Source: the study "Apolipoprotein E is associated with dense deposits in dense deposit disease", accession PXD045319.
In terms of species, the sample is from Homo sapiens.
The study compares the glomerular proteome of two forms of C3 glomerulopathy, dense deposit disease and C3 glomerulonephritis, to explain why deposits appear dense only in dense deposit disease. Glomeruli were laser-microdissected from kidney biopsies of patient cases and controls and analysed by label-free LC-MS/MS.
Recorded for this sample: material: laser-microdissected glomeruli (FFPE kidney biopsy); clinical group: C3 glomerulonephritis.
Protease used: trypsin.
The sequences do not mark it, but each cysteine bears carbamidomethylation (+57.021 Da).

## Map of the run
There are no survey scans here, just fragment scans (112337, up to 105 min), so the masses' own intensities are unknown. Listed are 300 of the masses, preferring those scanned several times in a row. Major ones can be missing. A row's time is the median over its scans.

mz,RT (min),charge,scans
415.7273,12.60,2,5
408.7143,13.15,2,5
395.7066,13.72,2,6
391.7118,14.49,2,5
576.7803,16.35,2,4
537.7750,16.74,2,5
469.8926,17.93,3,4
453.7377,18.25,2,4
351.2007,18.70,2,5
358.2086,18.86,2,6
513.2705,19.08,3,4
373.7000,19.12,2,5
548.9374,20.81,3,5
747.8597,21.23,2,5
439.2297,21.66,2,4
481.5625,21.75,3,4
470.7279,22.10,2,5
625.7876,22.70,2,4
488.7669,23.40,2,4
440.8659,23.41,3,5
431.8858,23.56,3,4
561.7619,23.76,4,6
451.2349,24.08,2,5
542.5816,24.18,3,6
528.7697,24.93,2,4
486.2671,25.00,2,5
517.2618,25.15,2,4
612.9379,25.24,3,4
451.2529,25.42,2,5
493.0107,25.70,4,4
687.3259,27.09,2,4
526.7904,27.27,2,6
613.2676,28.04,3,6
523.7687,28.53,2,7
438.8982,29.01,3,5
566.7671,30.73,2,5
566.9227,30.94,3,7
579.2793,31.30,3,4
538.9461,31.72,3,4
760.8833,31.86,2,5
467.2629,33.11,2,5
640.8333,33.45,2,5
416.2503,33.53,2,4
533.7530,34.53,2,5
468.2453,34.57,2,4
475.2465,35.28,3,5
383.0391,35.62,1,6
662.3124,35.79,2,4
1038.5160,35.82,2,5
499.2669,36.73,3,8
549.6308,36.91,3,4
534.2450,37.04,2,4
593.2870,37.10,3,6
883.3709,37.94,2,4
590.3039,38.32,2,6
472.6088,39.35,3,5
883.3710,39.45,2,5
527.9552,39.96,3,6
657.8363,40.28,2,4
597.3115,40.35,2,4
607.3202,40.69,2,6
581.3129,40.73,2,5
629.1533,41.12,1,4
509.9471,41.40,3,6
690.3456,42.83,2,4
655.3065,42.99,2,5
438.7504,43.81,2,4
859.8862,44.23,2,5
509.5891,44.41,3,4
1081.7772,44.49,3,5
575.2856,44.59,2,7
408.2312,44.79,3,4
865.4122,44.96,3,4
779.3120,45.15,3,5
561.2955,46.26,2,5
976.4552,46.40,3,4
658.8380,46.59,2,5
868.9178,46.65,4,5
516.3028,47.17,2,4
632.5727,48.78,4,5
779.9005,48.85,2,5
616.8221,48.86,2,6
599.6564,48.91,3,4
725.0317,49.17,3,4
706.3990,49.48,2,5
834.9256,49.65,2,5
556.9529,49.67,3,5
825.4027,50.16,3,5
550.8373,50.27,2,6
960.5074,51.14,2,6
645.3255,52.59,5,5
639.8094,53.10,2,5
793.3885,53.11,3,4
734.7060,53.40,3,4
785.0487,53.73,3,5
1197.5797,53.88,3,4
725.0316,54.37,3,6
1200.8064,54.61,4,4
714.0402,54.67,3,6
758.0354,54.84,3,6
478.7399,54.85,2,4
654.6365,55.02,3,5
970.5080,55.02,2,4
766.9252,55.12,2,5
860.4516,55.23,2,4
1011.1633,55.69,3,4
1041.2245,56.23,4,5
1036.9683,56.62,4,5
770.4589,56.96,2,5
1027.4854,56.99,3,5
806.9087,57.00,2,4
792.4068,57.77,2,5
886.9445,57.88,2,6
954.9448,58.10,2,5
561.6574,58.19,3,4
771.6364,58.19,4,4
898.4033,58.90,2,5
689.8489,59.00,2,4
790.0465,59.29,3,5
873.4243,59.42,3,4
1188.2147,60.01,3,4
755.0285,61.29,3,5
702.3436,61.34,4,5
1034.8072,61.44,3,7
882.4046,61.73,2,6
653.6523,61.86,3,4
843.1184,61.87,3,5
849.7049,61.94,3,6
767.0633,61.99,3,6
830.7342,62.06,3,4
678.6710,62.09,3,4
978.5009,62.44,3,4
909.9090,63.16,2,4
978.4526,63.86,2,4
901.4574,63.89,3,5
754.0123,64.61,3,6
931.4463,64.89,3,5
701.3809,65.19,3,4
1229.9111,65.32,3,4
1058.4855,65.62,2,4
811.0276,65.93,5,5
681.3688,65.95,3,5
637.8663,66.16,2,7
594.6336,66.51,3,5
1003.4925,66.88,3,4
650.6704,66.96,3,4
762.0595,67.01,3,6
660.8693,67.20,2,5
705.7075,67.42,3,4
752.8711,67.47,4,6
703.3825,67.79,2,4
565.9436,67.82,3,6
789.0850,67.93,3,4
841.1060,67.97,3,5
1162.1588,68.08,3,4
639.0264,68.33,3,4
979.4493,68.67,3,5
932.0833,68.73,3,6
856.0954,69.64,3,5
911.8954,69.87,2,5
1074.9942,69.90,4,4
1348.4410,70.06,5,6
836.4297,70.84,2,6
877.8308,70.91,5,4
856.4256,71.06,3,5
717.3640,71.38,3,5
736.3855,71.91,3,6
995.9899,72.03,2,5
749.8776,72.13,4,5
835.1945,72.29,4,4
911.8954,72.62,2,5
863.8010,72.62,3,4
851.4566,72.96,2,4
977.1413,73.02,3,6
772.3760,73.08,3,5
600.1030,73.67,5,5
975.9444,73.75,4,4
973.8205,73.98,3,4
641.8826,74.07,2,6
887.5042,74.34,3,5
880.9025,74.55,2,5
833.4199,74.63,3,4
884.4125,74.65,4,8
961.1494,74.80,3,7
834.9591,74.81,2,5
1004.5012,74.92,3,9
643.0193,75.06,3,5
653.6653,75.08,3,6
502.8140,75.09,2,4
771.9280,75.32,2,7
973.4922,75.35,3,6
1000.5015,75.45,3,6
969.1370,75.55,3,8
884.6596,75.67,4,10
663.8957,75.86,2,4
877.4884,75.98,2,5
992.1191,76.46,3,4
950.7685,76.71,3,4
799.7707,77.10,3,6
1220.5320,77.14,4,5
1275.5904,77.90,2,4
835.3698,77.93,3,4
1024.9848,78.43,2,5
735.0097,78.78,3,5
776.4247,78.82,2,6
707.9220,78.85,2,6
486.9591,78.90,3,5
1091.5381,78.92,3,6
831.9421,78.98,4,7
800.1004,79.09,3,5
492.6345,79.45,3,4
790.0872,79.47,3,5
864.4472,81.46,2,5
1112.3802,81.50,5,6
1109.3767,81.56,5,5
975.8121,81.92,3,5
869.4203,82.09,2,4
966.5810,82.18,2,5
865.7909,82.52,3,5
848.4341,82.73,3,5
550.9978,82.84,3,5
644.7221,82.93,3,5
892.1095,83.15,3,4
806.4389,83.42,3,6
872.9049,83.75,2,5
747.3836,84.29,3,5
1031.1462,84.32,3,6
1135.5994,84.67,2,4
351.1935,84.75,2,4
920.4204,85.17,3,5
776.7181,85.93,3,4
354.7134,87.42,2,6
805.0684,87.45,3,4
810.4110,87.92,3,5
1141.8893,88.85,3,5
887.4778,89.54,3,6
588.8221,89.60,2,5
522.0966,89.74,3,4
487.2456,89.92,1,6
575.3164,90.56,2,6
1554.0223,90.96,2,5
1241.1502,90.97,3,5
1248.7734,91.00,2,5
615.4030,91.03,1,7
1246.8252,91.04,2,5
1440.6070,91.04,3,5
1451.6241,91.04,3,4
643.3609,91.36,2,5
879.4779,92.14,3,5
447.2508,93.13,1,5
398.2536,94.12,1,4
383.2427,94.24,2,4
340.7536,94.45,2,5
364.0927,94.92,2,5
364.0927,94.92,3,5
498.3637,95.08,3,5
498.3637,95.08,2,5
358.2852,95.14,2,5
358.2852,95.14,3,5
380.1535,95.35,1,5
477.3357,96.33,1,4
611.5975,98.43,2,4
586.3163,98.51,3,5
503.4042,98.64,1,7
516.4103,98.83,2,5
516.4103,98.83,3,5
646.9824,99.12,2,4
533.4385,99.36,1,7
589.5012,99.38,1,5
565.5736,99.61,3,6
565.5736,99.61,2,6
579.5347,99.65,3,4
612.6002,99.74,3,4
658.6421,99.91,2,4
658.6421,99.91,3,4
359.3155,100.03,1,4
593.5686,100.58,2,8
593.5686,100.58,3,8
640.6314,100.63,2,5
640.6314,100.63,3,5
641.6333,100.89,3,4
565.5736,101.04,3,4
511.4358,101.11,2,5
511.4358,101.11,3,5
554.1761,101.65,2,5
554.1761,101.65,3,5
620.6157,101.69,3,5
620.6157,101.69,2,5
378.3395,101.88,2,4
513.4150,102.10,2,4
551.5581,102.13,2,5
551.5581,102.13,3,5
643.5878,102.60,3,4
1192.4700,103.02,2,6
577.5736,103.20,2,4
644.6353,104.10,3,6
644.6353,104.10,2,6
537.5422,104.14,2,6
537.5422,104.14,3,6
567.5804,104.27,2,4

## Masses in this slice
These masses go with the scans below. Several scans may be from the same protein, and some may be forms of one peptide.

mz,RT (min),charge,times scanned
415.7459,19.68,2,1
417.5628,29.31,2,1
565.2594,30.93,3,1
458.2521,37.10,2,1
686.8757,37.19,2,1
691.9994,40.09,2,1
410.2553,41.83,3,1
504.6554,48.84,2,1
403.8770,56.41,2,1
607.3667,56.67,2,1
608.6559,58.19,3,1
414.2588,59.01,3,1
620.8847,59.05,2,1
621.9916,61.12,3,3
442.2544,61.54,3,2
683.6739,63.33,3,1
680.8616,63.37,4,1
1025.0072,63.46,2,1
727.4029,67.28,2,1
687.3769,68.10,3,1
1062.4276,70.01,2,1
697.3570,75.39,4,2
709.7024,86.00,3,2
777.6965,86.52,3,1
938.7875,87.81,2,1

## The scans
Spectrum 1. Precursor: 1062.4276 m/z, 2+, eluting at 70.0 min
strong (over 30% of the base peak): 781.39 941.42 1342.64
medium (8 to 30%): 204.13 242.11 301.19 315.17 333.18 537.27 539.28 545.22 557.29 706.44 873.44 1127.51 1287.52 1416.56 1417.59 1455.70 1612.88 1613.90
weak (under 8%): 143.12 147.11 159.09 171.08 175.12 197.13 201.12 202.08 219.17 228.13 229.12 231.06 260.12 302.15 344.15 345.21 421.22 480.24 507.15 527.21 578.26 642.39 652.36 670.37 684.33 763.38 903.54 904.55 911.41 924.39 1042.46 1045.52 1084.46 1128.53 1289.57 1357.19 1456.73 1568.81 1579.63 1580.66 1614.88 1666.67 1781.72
Leading candidate: DDINSYECWCPFGFEGK (almost certain, 99%)
Source protein: Coagulation factor IX (F9, P00740)
Marked peaks: 147.11 is y1, 159.09 is immonium W, 201.12 is int. DI-CO, 202.08 is int. NS, 204.13 is y2, 228.13 is int. IN, 229.12 is int. DI, 231.06 is b2, 302.15 is int. PFG, 315.17 is y3-H2O, 333.18 is y3, 344.15 is b3, 480.24 is y4, 507.15 is int. CWC, 527.21 is b5-H2O, 537.27 is y5, 545.22 is b5, 578.26 is int. PFGFE, 684.33 is y6, 763.38 is y7-H2O, 781.39 is y7, 924.39 is y8-NH3, 941.42 is y8, 1127.51 is y9, 1287.52 is y10, 1416.56 is y11, 1579.63 is y12, 1666.67 is y13

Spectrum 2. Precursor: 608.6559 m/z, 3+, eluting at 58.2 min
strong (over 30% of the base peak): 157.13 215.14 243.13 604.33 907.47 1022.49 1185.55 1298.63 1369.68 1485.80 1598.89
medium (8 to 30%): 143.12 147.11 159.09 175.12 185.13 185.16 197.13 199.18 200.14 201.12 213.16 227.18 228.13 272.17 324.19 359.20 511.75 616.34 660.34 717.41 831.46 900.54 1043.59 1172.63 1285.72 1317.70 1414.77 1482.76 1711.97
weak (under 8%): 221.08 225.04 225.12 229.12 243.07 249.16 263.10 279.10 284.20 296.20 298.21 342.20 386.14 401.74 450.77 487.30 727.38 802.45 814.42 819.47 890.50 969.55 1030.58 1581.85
Leading candidate: ELVLALYDYQEKSPR (almost certain, 99%)
Source protein: Spectrin alpha chain, non-erythrocytic 1 (SPTAN1, Q13813)
Marked peaks: 157.13 is int. LA-CO, 175.12 is y1, 185.13 is int. LA, 185.16 is int. LV-CO, 213.16 is int. LV, 215.14 is a2, 225.12 is b2-H2O, 243.13 is b2, 272.17 is y2, 279.10 is int. YD, 284.20 is int. VLA, 298.21 is int. LAL, 324.19 is b3-H2O, 342.20 is b3, 359.20 is y3, 487.30 is y4, 511.75 is y8^2, 616.34 is y5, 727.38 is y6-NH3, 907.47 is y7, 1022.49 is y8, 1185.55 is y9, 1298.63 is y10, 1369.68 is y11, 1482.76 is y12, 1581.85 is y13

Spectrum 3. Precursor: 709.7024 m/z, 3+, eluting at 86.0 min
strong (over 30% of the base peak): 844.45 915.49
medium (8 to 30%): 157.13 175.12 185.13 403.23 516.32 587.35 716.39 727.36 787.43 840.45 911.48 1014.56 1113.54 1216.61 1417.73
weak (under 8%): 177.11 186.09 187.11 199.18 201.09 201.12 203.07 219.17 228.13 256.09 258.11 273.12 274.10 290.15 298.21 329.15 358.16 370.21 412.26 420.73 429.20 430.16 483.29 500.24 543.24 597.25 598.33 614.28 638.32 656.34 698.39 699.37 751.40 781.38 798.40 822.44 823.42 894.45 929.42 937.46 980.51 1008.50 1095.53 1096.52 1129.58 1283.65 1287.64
Leading candidate: ALINADELASDVAGAEALLDR (almost certain, 99%)
Source protein: Spectrin alpha chain, non-erythrocytic 1 (SPTAN1, Q13813)
Marked peaks: 157.13 is a2, 175.12 is y1, 185.13 is b2, 186.09 is int. NA, 201.09 is int. AE, 203.07 is int. SD, 228.13 is int. IN, 256.09 is int. ASD-H2O, 258.11 is int. GAE, 273.12 is y2-NH3, 274.10 is int. ASD, 290.15 is y2, 298.21 is b3, 329.15 is int. AGAE, 358.16 is int. DEL, 403.23 is y3, 412.26 is b4, 429.20 is int. ADEL, 430.16 is int. NADE, 483.29 is b5, 516.32 is y4, 587.35 is y5, 698.39 is y6-H2O, 699.37 is y6-NH3, 716.39 is y6, 727.36 is b7, 787.43 is y7, 823.42 is b8-NH3, 840.45 is b8, 844.45 is y8, 894.45 is b9-NH3, 911.48 is b9, 915.49 is y9, 980.51 is b10-H2O, 1014.56 is y10, 1095.53 is b11-H2O, 1096.52 is b11-NH3, 1113.54 is b11, 1129.58 is y11, 1216.61 is y12, 1283.65 is b13, 1287.64 is y13

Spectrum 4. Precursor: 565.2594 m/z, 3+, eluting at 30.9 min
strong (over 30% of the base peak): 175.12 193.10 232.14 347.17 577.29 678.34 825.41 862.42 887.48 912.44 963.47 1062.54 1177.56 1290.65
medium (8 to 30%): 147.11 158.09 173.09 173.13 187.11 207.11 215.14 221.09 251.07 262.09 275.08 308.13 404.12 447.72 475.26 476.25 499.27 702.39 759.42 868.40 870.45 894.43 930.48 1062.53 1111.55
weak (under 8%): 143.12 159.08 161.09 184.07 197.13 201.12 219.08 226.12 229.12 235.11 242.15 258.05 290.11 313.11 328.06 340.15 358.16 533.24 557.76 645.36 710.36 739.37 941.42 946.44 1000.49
Leading candidate: NCELDVTCNIKN(deam)GR (almost certain, 99%)
Source protein: Coagulation factor IX (F9, P00740)
Marked peaks: 158.09 is y1-NH3, 175.12 is y1, 232.14 is y2, 258.05 is b2-NH3, 275.08 is b2, 340.15 is int. ELD-H2O, 347.17 is y3, 358.16 is int. ELD, 404.12 is b3, 475.26 is y4, 702.39 is y6, 710.36 is y12^2, 862.42 is y7, 946.44 is y8-NH3, 963.47 is y8, 1062.54 is y9, 1177.56 is y10, 1290.65 is y11

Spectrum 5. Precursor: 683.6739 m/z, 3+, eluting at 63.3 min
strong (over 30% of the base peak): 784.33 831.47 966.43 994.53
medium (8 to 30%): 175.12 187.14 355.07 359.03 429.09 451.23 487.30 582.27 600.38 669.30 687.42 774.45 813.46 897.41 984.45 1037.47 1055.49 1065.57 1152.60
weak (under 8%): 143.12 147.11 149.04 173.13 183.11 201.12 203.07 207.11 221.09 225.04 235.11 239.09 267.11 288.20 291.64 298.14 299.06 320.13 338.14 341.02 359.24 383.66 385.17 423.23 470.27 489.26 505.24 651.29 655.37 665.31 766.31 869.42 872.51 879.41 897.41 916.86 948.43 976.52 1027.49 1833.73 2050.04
Leading candidate: HEALMSDLSAYGSSIQALR (almost certain, 99%)
Source protein: Spectrin alpha chain, non-erythrocytic 1 (SPTAN1, Q13813)
Marked peaks: 173.13 is int. LS-CO, 175.12 is y1, 183.11 is int. LS-H2O, 201.12 is int. LS, 203.07 is int. SD, 207.11 is int. AY-CO, 235.11 is int. AY, 267.11 is b2, 288.20 is y2, 291.64 is b5^2, 320.13 is b3-H2O, 338.14 is b3, 359.24 is y3, 383.66 is b7-H2O^2, 423.23 is a4, 451.23 is b4, 470.27 is y4-NH3, 487.30 is y4, 582.27 is b5, 600.38 is y5, 651.29 is b6-H2O, 669.30 is b6, 687.42 is y6, 766.31 is b7-H2O, 774.45 is y7, 784.33 is b7, 813.46 is y8-H2O, 831.47 is y8, 869.42 is a8, 879.41 is b8-H2O, 897.41 is b8, 966.43 is b9-H2O, 976.52 is y9-H2O, 984.45 is b9, 994.53 is y9, 1027.49 is a10, 1037.47 is b10-H2O, 1055.49 is b10, 1065.57 is y10, 1152.60 is y11

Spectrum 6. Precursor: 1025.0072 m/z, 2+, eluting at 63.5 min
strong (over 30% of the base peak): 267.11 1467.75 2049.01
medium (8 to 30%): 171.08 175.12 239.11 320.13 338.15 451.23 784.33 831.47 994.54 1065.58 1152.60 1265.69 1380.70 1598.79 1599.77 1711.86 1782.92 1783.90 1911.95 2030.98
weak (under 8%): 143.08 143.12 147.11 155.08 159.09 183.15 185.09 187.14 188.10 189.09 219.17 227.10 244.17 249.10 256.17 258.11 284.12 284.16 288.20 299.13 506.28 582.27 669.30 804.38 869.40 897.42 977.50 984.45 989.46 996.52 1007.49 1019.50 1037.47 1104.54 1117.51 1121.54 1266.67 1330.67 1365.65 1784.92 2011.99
Same neutral mass as scan 5, at another charge and at about the same time. The peaks in common include that scan's b8, b9, y1, y2, y8, y9, y10 and y11.
Leading candidate: HEALMSDLSAYGSSIQALR (almost certain, 99%)
Source protein: Spectrin alpha chain, non-erythrocytic 1 (SPTAN1, Q13813)
Marked peaks: 175.12 is y1, 239.11 is a2, 249.10 is b2-H2O, 267.11 is b2, 288.20 is y2, 320.13 is b3-H2O, 338.15 is b3, 451.23 is b4, 582.27 is b5, 669.30 is b6, 784.33 is b7, 831.47 is y8, 897.42 is b8, 977.50 is y9-NH3, 984.45 is b9, 994.54 is y9, 1037.47 is b10-H2O, 1065.58 is y10, 1152.60 is y11, 1265.69 is y12, 1380.70 is y13, 1467.75 is y14, 1598.79 is y15, 1711.86 is y16, 1782.92 is y17, 1911.95 is y18, 2049.01 is parent

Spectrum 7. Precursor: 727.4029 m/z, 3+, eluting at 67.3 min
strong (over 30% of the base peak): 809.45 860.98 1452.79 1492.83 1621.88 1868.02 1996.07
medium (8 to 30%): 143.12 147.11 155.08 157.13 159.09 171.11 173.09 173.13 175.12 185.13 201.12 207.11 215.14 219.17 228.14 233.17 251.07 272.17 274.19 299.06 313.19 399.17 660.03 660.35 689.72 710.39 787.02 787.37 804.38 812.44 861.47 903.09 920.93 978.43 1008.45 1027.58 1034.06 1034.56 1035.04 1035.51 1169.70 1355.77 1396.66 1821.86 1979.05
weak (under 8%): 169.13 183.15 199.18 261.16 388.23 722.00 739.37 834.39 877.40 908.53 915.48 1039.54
Leading candidate: LAQFVEHWKELK(ac)QLAAAR (about even, 55%); alternatively LAQFVEHWK(ac)ELKQLAAAR (less likely, 30%)
These differ only in where the modification sits.
Source protein: Spectrin alpha chain, non-erythrocytic 1 (SPTAN1, Q13813)
Marked peaks for the leading candidate: 143.12 is immonium K(ac), 157.13 is a2, 159.09 is immonium W, 175.12 is y1, 185.13 is b2, 313.19 is b3, 388.23 is y4, 860.98 is y14^2, 1034.06 is y17^2, 1034.56 is y17^2 13C, 1169.70 is y10, 1355.77 is y11, 1492.83 is y12, 1621.88 is y13, 1868.02 is y15, 1979.05 is y16-NH3, 1996.07 is y16

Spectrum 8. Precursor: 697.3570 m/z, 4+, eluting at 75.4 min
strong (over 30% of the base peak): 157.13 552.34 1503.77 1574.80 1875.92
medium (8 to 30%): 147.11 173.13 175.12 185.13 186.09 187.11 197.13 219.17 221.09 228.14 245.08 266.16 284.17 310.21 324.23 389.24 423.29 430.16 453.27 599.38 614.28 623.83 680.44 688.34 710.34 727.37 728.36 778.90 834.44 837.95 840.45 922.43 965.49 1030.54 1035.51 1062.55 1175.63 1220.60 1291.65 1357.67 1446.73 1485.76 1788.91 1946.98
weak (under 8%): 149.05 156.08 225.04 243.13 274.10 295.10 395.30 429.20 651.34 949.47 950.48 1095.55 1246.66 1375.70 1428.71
Relative to scan 3, this peptide measures about 659.31 Da heavier. Recurring here: that scan's b2, b7 and b8. Moved by the same mass: that scan's y1 to 834.44 (y6 here), y2 to 949.47 (y7 here), y3 to 1062.55 (y8 here), y4 to 1175.63 (y9 here), y5 to 1246.66 (y10 here).
Leading candidate: ALINADELASDVAGAEALLDRHQEHK (almost certain, 99%)
Source protein: Spectrin alpha chain, non-erythrocytic 1 (SPTAN1, Q13813)
Marked peaks: 147.11 is y1, 157.13 is a2, 185.13 is b2, 186.09 is int. NA, 228.14 is int. IN, 243.13 is int. EL, 245.08 is int. DE, 266.16 is y2-H2O, 274.10 is int. ASD, 284.17 is y2, 429.20 is int. ADEL, 430.16 is int. NADE, 623.83 is y10^2, 688.34 is y11^2, 710.34 is b7-NH3, 727.37 is b7, 778.90 is y14-H2O^2, 834.44 is y6, 840.45 is b8, 949.47 is y7, 965.49 is y18-NH3^2, 1030.54 is y19^2, 1062.55 is y8, 1095.55 is b11-H2O, 1175.63 is y9, 1246.66 is y10, 1357.67 is y11-H2O, 1375.70 is y11, 1428.71 is y12-H2O, 1446.73 is y12, 1485.76 is y13-H2O, 1503.77 is y13, 1574.80 is y14, 1788.91 is y16, 1875.92 is y17, 1946.98 is y18

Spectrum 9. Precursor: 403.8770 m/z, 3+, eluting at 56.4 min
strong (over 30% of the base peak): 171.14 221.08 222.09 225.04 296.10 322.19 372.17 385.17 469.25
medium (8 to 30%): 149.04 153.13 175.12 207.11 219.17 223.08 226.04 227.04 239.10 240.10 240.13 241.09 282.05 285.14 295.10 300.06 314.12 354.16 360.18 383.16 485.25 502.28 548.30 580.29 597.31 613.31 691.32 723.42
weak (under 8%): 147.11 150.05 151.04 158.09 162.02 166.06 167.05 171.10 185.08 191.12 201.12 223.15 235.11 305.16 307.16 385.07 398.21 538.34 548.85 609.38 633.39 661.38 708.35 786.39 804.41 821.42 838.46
Leading candidate: SFHLQQFFR (almost certain, 99%)
Source protein: Spectrin alpha chain, non-erythrocytic 1 (SPTAN1, Q13813)
Marked peaks: 158.09 is y1-NH3, 175.12 is y1, 207.11 is a2, 235.11 is b2, 305.16 is y2-NH3, 307.16 is b5^2, 322.19 is y2, 354.16 is b3-H2O, 372.17 is b3, 398.21 is int. FHL, 469.25 is y3, 485.25 is b4, 580.29 is y4-NH3, 597.31 is y4, 613.31 is b5, 708.35 is y5-NH3, 821.42 is y6-NH3, 838.46 is y6

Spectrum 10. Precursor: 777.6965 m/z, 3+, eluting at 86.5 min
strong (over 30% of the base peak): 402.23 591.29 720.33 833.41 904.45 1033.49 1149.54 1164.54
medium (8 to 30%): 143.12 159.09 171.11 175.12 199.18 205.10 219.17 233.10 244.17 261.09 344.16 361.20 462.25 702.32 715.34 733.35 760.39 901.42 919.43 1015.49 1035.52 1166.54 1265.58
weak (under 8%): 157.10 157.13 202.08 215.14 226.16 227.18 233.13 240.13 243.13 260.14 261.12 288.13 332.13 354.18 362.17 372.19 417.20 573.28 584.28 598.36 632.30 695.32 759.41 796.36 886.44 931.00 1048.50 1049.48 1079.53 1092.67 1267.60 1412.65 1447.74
Leading candidate: VASNPYTWFTMEALEETWR (almost certain, 99%)
Source protein: Spectrin alpha chain, non-erythrocytic 1 (SPTAN1, Q13813)
Marked peaks: 143.12 is a2, 159.09 is immonium W, 171.11 is b2, 175.12 is y1, 202.08 is int. SN, 205.10 is int. TM-CO, 215.14 is int. LE-CO, 233.10 is int. TM, 233.13 is int. PY-CO, 240.13 is b3-H2O, 243.13 is int. LE, 260.14 is int. TW-CO, 261.09 is int. ME, 261.12 is int. PY, 288.13 is int. TW, 332.13 is int. MEA, 354.18 is b4-H2O, 361.20 is y2, 362.17 is int. PYT, 372.19 is b4, 462.25 is y3, 573.28 is y4-H2O, 591.29 is y4, 632.30 is b6, 695.32 is int. PYTWF, 702.32 is y5-H2O, 715.34 is b7-H2O, 720.33 is y5, 733.35 is b7, 796.36 is int. PYTWFT, 833.41 is y6, 886.44 is y7-H2O, 901.42 is b8-H2O, 904.45 is y7, 919.43 is b8, 1015.49 is y8-H2O, 1033.49 is y8, 1049.48 is b9-NH3, 1149.54 is b10-H2O, 1164.54 is y9, 1265.58 is y10, 1412.65 is y11

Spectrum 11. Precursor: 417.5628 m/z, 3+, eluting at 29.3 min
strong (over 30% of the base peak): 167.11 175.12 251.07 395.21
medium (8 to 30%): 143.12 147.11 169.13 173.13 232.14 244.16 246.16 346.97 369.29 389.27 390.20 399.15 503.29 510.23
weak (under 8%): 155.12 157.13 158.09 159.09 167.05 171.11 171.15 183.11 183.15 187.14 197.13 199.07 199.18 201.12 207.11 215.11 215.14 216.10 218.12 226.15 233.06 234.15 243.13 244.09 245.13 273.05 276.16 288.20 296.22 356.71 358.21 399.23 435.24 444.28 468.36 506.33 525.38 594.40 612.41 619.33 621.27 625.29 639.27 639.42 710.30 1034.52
Leading candidate: K(me)LLVGSEDYGR (highly likely, 90%)
Source protein: Spectrin alpha chain, non-erythrocytic 1 (SPTAN1, Q13813)
Marked peaks: 158.09 is y1-NH3, 175.12 is y1, 215.11 is y2-NH3, 232.14 is y2, 369.29 is b3, 395.21 is y3, 468.36 is b4, 510.23 is y4, 525.38 is b5, 594.40 is b6-H2O, 612.41 is b6, 621.27 is y5-H2O, 639.27 is y5

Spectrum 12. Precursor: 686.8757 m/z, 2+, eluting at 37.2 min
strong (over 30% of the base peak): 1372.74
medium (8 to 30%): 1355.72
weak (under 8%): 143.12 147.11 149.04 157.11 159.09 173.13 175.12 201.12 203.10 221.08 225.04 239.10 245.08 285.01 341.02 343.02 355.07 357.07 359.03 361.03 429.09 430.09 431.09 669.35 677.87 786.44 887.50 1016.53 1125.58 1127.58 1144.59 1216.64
Leading candidate: RWSQLLANSAAR (highly likely, 90%)
Source protein: Spectrin alpha chain, non-erythrocytic 1 (SPTAN1, Q13813)
Marked peaks: 157.11 is y1-H2O, 159.09 is immonium W, 175.12 is y1, 677.87 is parent-H2O^2, 1127.58 is b10, 1216.64 is y11, 1372.74 is parent

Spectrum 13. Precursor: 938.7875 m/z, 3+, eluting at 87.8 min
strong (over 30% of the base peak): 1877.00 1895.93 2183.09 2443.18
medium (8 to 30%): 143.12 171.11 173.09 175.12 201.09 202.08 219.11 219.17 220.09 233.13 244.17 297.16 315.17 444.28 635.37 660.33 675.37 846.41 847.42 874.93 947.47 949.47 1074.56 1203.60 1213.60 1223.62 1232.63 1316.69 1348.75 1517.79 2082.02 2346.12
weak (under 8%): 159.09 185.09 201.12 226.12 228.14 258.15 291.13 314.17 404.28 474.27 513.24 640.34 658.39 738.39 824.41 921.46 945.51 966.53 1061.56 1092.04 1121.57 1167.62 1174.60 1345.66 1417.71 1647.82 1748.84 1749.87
Relative to scan 10, the neutral mass is about 483.27 Da heavier. The peaks in common include that scan's b2. Shifted by that mass: scan 10's y1 to 658.39 (y5 here), y3 to 945.51 (y7 here), y4 to 1074.56 (y8 here), y5 to 1203.60 (y9 here), y6 to 1316.69 (y10 here).
Leading candidate: VASNPYTWFTMEALEETWRNLQK (almost certain, 99%)
Source protein: Spectrin alpha chain, non-erythrocytic 1 (SPTAN1, Q13813)
Marked peaks: 143.12 is a2, 159.09 is immonium W, 171.11 is b2, 258.15 is b3, 314.17 is int. EAL, 658.39 is y5, 824.41 is y13^2, 874.93 is y14^2, 945.51 is y7, 1074.56 is y8, 1092.04 is y17^2, 1203.60 is y9, 1213.60 is y19-NH3^2, 1316.69 is y10, 1647.82 is y13, 1748.84 is y14, 1895.93 is y15, 2082.02 is y16, 2183.09 is y17, 2346.12 is y18, 2443.18 is y19

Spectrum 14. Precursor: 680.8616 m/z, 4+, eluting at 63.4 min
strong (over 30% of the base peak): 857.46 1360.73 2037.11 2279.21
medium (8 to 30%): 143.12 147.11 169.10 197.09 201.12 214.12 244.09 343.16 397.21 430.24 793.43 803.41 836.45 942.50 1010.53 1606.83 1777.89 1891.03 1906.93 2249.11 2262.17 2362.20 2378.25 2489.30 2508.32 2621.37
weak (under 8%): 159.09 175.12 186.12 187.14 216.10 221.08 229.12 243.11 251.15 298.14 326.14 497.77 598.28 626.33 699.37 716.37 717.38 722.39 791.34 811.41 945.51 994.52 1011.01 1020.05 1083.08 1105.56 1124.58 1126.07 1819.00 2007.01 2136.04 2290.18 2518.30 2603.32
Leading candidate: VNEVNQFAAK(me)LIQEQHPEEELIK (more likely than not, 70%); alternatively VNEVNQFAAKLIQE(me)QHPEEELIK (less likely, 10%)
These differ only in where the modification sits.
Source protein: Spectrin alpha chain, non-erythrocytic 1 (SPTAN1, Q13813), if the peptide is right
Marked peaks for the leading candidate: 147.11 is y1, 186.12 is a2, 187.14 is y3^2, 197.09 is b2-NH3, 201.12 is int. EV-CO, 214.12 is b2, 216.10 is int. NE-CO, 229.12 is int. EV, 243.11 is int. NQ, 244.09 is int. NE, 326.14 is b3-NH3, 343.16 is b3, 497.77 is y8^2, 598.28 is int. PEEEL, 722.39 is y18^3, 793.43 is y20^3, 836.45 is y21^3, 857.46 is y7, 994.52 is y8, 1010.53 is y17-NH3^2, 1083.08 is y18^2, 1105.56 is y9-NH3, 1819.00 is y15, 2037.11 is y17, 2262.17 is y19-NH3, 2279.21 is y19, 2378.25 is y20, 2489.30 is y21-H2O, 2603.32 is y22-H2O, 2621.37 is y22

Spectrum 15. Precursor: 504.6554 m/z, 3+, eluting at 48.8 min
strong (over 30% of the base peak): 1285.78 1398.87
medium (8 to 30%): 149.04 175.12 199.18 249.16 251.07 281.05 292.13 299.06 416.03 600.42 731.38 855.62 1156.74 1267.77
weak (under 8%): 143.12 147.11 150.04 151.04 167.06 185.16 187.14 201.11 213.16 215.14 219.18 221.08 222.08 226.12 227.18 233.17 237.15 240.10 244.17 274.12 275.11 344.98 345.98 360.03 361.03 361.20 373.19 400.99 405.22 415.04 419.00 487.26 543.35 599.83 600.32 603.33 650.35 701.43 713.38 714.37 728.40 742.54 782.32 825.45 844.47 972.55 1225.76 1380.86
Leading candidate: LLEATELK(me)GIK(me)LR (highly likely, 90%)
Source protein: Spectrin alpha chain, non-erythrocytic 1 (SPTAN1, Q13813)
Marked peaks: 175.12 is y1, 199.18 is a2, 227.18 is b2, 543.35 is y9^2, 600.42 is y5, 742.54 is y6, 855.62 is y7, 1156.74 is y10, 1267.77 is y11-H2O, 1285.78 is y11, 1380.86 is y12-H2O, 1398.87 is y12

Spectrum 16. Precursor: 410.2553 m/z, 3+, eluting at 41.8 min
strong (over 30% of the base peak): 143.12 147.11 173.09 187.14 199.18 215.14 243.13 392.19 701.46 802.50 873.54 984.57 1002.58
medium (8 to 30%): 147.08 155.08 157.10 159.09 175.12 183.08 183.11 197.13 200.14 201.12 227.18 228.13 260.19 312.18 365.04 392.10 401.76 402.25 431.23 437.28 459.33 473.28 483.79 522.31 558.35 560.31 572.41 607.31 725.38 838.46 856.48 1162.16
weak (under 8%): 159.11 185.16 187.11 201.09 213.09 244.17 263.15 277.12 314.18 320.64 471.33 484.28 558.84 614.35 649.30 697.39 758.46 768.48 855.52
Compared with scan 15, this peptide measures about 283.20 Da lighter. Shared peaks include scan 15's b2. Shifted by that mass, divided by the ion's charge: scan 15's y6 to 459.33 (y4 here), y7 to 572.41 (y5 here), y9^2 to 401.76 (y7^2 here), y10 to 873.54 (y8 here), y11 to 1002.58 (y9 here).
Leading candidate: LLEATELK(me)GIK (highly likely, 85%)
Source protein: Spectrin alpha chain, non-erythrocytic 1 (SPTAN1, Q13813)
Marked peaks: 147.11 is y1, 155.08 is int. AT-H2O, 159.11 is y3^2, 173.09 is int. AT, 183.08 is int. EA-H2O, 199.18 is a2, 200.14 is int. K(me)G, 201.09 is int. EA, 215.14 is int. LE-CO, 227.18 is b2, 243.13 is int. LE, 260.19 is y2, 401.76 is y7^2, 437.28 is y8^2, 459.33 is y4, 558.35 is y10^2, 572.41 is y5, 701.46 is y6, 802.50 is y7, 855.52 is y8-H2O, 873.54 is y8, 984.57 is y9-H2O, 1002.58 is y9

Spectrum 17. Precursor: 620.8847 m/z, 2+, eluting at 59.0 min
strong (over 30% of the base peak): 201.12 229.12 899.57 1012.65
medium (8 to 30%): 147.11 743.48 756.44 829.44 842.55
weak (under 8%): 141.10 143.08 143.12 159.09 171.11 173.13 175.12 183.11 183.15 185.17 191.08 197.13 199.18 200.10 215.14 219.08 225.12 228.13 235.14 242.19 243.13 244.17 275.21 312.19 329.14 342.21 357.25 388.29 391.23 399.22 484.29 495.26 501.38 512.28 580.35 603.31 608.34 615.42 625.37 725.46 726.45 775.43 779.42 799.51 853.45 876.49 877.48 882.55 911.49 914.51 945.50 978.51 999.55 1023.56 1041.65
Leading candidate: DLIGVQNLLKK (almost certain, 99%)
Source protein: Spectrin alpha chain, non-erythrocytic 1 (SPTAN1, Q13813)
Marked peaks: 143.12 is int. IG-CO, 147.11 is y1, 171.11 is int. IG, 201.12 is a2, 228.13 is int. VQ, 229.12 is b2, 242.19 is int. LK, 275.21 is y2, 342.21 is b3, 388.29 is y3, 399.22 is b4, 501.38 is y4, 608.34 is b6-H2O, 615.42 is y5, 726.45 is y6-NH3, 743.48 is y6, 842.55 is y7, 882.55 is y8-NH3, 899.57 is y8, 1012.65 is y9

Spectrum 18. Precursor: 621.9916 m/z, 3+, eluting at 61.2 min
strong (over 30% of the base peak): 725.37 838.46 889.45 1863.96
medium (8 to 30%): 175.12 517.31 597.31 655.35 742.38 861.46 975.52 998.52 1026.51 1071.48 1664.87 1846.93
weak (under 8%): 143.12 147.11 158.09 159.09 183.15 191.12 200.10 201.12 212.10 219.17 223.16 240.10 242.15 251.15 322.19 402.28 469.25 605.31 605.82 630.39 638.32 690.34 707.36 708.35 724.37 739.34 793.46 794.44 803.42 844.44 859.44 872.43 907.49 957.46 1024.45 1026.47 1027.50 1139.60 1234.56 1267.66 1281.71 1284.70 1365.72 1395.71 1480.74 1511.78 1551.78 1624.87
Against scan 9, the neutral mass is about 654.34 Da heavier. Shared peaks include that scan's y1, y2, y3, y4 and y6. Shifted by that mass: scan 9's b2 to 889.45 (b8 here), b3 to 1026.51 (b9 here), b4 to 1139.60 (b10 here), b5 to 1267.66 (b11 here).
Leading candidate: RAQLADSFHLQQFFR (almost certain, 99%)
Source protein: Spectrin alpha chain, non-erythrocytic 1 (SPTAN1, Q13813)
Marked peaks: 158.09 is y1-NH3, 175.12 is y1, 200.10 is int. AQ, 223.16 is int. HL-CO, 242.15 is int. QL, 251.15 is int. HL, 322.19 is y2, 469.25 is y3, 597.31 is y4, 605.31 is y9^2, 638.32 is b6-NH3, 655.35 is b6, 708.35 is y5-NH3, 724.37 is b7-H2O, 725.37 is y5, 742.38 is b7, 838.46 is y6, 861.46 is a8, 872.43 is b8-NH3, 889.45 is b8, 975.52 is y7, 998.52 is a9, 1026.51 is b9, 1139.60 is b10, 1267.66 is b11, 1395.71 is b12, 1863.96 is parent

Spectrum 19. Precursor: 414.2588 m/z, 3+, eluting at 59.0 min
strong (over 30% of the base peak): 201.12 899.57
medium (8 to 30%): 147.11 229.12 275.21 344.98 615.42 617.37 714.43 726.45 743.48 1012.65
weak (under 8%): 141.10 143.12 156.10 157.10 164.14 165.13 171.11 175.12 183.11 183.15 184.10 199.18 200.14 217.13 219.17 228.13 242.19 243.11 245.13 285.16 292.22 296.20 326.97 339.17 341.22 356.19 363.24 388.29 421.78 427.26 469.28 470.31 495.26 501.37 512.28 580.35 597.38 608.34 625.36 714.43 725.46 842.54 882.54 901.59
Same neutral mass as scan 17, in a different charge state and at about the same time. Recurring here: scan 17's y2, y3, y4, y5, y6, y7, y8 and y9.
Leading candidate: DLIGVQNLLKK (almost certain, 99%)
Source protein: Spectrin alpha chain, non-erythrocytic 1 (SPTAN1, Q13813)
Marked peaks: 143.12 is int. IG-CO, 147.11 is y1, 157.10 is int. GV, 171.11 is int. IG, 200.14 is int. VQ-CO, 201.12 is a2, 228.13 is int. VQ, 229.12 is b2, 242.19 is int. LK, 243.11 is int. QN, 275.21 is y2, 285.16 is int. GVQ, 341.22 is int. NLL, 356.19 is int. QNL, 388.29 is y3, 421.78 is y7^2, 469.28 is int. QNLL, 501.37 is y4, 608.34 is b6-H2O, 615.42 is y5, 726.45 is y6-NH3, 743.48 is y6, 842.54 is y7, 882.54 is y8-NH3, 899.57 is y8, 1012.65 is y9

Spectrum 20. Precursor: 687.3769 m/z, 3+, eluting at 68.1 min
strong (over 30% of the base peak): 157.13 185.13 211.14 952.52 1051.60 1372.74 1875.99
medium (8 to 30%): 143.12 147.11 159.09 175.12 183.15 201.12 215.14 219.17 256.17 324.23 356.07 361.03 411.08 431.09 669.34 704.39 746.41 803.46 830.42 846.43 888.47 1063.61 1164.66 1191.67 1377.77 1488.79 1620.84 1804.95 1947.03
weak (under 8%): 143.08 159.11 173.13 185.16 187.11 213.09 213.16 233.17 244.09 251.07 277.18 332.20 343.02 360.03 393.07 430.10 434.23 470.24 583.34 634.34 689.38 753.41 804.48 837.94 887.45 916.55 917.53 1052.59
Leading candidate: LAALADQWQFLVQK(me)SAEK (highly likely, 85%)
Source protein: Spectrin alpha chain, non-erythrocytic 1 (SPTAN1, Q13813)
Marked peaks: 143.08 is int. AA, 147.11 is y1, 157.13 is a2, 159.09 is immonium W, 185.13 is b2, 185.16 is int. LV-CO, 213.16 is int. LV, 244.09 is int. DQ, 256.17 is b3, 434.23 is y4, 689.38 is y11^2, 704.39 is y6, 753.41 is y12^2, 803.46 is y7, 837.94 is y14-NH3^2, 846.43 is y14^2, 916.55 is y8, 1063.61 is y9, 1191.67 is y10, 1377.77 is y11, 1488.79 is y12-NH3, 1620.84 is y13, 1804.95 is y15, 1875.99 is y16, 1947.03 is y17

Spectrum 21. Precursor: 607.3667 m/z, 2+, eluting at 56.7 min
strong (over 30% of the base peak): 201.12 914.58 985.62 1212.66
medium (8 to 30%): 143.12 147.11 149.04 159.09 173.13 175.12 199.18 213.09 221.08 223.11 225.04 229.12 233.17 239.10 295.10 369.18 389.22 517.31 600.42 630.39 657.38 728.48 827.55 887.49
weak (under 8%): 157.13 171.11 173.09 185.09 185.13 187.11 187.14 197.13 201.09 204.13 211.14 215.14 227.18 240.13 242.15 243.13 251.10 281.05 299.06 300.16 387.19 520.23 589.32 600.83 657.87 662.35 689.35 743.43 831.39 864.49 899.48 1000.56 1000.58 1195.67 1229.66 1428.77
Leading candidate: DLASVQALLRK (almost certain, 99%)
Source protein: Spectrin alpha chain, non-erythrocytic 1 (SPTAN1, Q13813)
Marked peaks: 147.11 is y1, 201.12 is a2, 229.12 is b2, 300.16 is b3, 369.18 is b4-H2O, 387.19 is b4, 600.42 is y5, 728.48 is y6, 827.55 is y7, 914.58 is y8, 985.62 is y9

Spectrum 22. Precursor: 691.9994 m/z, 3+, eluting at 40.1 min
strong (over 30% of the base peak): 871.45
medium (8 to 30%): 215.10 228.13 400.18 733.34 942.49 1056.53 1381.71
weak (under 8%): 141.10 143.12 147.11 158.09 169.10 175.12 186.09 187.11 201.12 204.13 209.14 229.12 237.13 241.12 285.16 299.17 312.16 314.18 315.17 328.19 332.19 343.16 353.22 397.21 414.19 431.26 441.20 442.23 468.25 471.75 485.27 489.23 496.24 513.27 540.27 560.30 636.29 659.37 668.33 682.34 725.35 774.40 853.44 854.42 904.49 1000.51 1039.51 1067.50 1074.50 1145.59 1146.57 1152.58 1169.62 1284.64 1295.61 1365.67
Leading candidate: LAE(me)NQKSCEPAVPFPCGR (less likely, 35%)
Source protein: Coagulation factor IX (F9, P00740), if the peptide is right
Marked peaks: 158.09 is y1-NH3, 175.12 is y1, 328.19 is b3, 442.23 is b4, 489.23 is y4, 636.29 is y5, 733.34 is y6, 1000.51 is y9, 1074.50 is b9

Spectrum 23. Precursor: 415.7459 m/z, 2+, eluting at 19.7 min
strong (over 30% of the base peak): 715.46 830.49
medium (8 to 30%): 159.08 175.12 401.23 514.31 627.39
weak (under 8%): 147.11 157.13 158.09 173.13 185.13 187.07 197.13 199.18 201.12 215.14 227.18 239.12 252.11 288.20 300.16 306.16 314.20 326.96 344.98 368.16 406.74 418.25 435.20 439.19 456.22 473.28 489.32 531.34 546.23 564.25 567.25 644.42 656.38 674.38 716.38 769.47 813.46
Leading candidate: DALLSRR (almost certain, 99%)
Source protein: Spectrin alpha chain, non-erythrocytic 1 (SPTAN1, Q13813)
Marked peaks: 157.13 is int. AL-CO, 158.09 is y1-NH3, 159.08 is a2, 173.13 is int. LS-CO, 175.12 is y1, 185.13 is int. AL, 187.07 is b2, 199.18 is int. LL-CO, 201.12 is int. LS, 227.18 is int. LL, 300.16 is b3, 401.23 is y3-NH3, 406.74 is parent-H2O^2, 418.25 is y3, 514.31 is y4-NH3, 531.34 is y4, 627.39 is y5-NH3, 644.42 is y5, 656.38 is b6, 715.46 is y6, 830.49 is parent

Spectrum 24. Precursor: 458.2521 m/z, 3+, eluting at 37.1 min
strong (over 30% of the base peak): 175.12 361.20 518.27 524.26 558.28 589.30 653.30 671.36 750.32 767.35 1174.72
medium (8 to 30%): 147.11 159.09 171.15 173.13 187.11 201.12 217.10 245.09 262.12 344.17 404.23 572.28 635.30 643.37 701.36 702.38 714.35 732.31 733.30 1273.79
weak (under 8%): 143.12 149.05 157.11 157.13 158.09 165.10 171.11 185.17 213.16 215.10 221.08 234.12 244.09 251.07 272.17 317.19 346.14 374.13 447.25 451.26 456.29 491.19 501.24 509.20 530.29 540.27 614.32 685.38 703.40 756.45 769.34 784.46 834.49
Leading candidate: RWSQLLANSAAR (almost certain, 99%)
Source protein: Spectrin alpha chain, non-erythrocytic 1 (SPTAN1, Q13813)
Marked peaks: 157.11 is y1-H2O, 158.09 is y1-NH3, 159.09 is immonium W, 175.12 is y1, 317.19 is y3, 404.23 is y4, 501.24 is y5-NH3, 518.27 is y5, 530.29 is a4, 540.27 is b4-H2O, 558.28 is b4, 572.28 is y6-NH3, 589.30 is y6, 643.37 is a5, 671.36 is b5

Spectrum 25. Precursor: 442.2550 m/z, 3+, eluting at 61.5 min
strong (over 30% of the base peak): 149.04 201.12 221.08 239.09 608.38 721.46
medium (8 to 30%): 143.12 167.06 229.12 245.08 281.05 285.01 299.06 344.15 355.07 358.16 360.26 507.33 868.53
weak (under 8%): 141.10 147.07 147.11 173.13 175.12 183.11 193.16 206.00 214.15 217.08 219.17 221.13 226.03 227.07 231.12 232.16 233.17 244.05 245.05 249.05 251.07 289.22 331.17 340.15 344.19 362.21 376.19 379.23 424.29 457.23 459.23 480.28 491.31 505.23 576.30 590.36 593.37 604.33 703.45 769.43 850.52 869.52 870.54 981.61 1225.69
Leading candidate: VEDLFLTFAK(me)K (more likely than not, 80%); alternatively VEDLFLTFAKK(me) (less likely, 10%)
These differ only in where the modification sits.
Source protein: Spectrin alpha chain, non-erythrocytic 1 (SPTAN1, Q13813)
Marked peaks for the leading candidate: 147.11 is y1, 201.12 is a2, 229.12 is b2, 289.22 is y2, 340.15 is int. EDL-H2O, 344.15 is b3, 358.16 is int. EDL, 360.26 is y3, 362.21 is int. FLT, 376.19 is int. DLF, 457.23 is b4, 491.31 is y8^2, 505.23 is int. EDLF, 507.33 is y4, 590.36 is y5-H2O, 608.38 is y5, 703.45 is y6-H2O, 721.46 is y6, 850.52 is y7-H2O, 868.53 is y7, 981.61 is y8, 1225.69 is y10

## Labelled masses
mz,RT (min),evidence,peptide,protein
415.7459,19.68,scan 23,DALLSRR,SPTAN1
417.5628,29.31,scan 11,K(me)LLVGSEDYGR,SPTAN1
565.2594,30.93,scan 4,NCELDVTCNIKN(deam)GR,F9
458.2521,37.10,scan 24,RWSQLLANSAAR,SPTAN1
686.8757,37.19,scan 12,RWSQLLANSAAR,SPTAN1
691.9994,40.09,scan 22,LAE(me)NQKSCEPAVPFPCGR (only a guess),"F9, if the peptide is right"
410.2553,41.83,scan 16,LLEATELK(me)GIK,SPTAN1
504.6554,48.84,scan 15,LLEATELK(me)GIK(me)LR,SPTAN1
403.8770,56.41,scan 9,SFHLQQFFR,SPTAN1
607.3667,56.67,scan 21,DLASVQALLRK,SPTAN1
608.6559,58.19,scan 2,ELVLALYDYQEKSPR,SPTAN1
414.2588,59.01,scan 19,DLIGVQNLLKK,SPTAN1
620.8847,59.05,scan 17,DLIGVQNLLKK,SPTAN1
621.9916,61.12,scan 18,RAQLADSFHLQQFFR,SPTAN1
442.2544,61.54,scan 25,VEDLFLTFAK(me)K (site uncertain),SPTAN1
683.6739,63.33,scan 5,HEALMSDLSAYGSSIQALR,SPTAN1
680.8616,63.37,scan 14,VNEVNQFAAK(me)LIQEQHPEEELIK (uncertain),"SPTAN1, if the peptide is right"
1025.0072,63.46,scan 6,HEALMSDLSAYGSSIQALR,SPTAN1
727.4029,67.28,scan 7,LAQFVEHWKELK(ac)QLAAAR (site uncertain),SPTAN1
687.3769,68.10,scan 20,LAALADQWQFLVQK(me)SAEK,SPTAN1
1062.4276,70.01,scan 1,DDINSYECWCPFGFEGK,F9
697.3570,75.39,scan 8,ALINADELASDVAGAEALLDRHQEHK,SPTAN1
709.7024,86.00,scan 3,ALINADELASDVAGAEALLDR,SPTAN1
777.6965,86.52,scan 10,VASNPYTWFTMEALEETWR,SPTAN1
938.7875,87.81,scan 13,VASNPYTWFTMEALEETWRNLQK,SPTAN1

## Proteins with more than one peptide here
- Scans 1 and 4: 2 peptides of Coagulation factor IX (F9, P00740). These scans cover residues 110-140 of its 461 residues. Scan 22 may belong here too.
- Scans 2, 3, 5, 6, 7, 8, 9, 10, 11, 12, 13, 15, 16, 17, 18, 19, 20, 21, 23, 24 and 25: 18 peptides of Spectrin alpha chain, non-erythrocytic 1 (SPTAN1, Q13813). These scans cover residues 286-296, 382-407, 549-555, 566-580, 663-675, 815-825, 932-950, 970-984, 1633-1650, 1784-1794, 1845-1862, 2064-2075, 2089-2099 and 2162-2184 of its 2472 residues. Scan 14 may belong here too.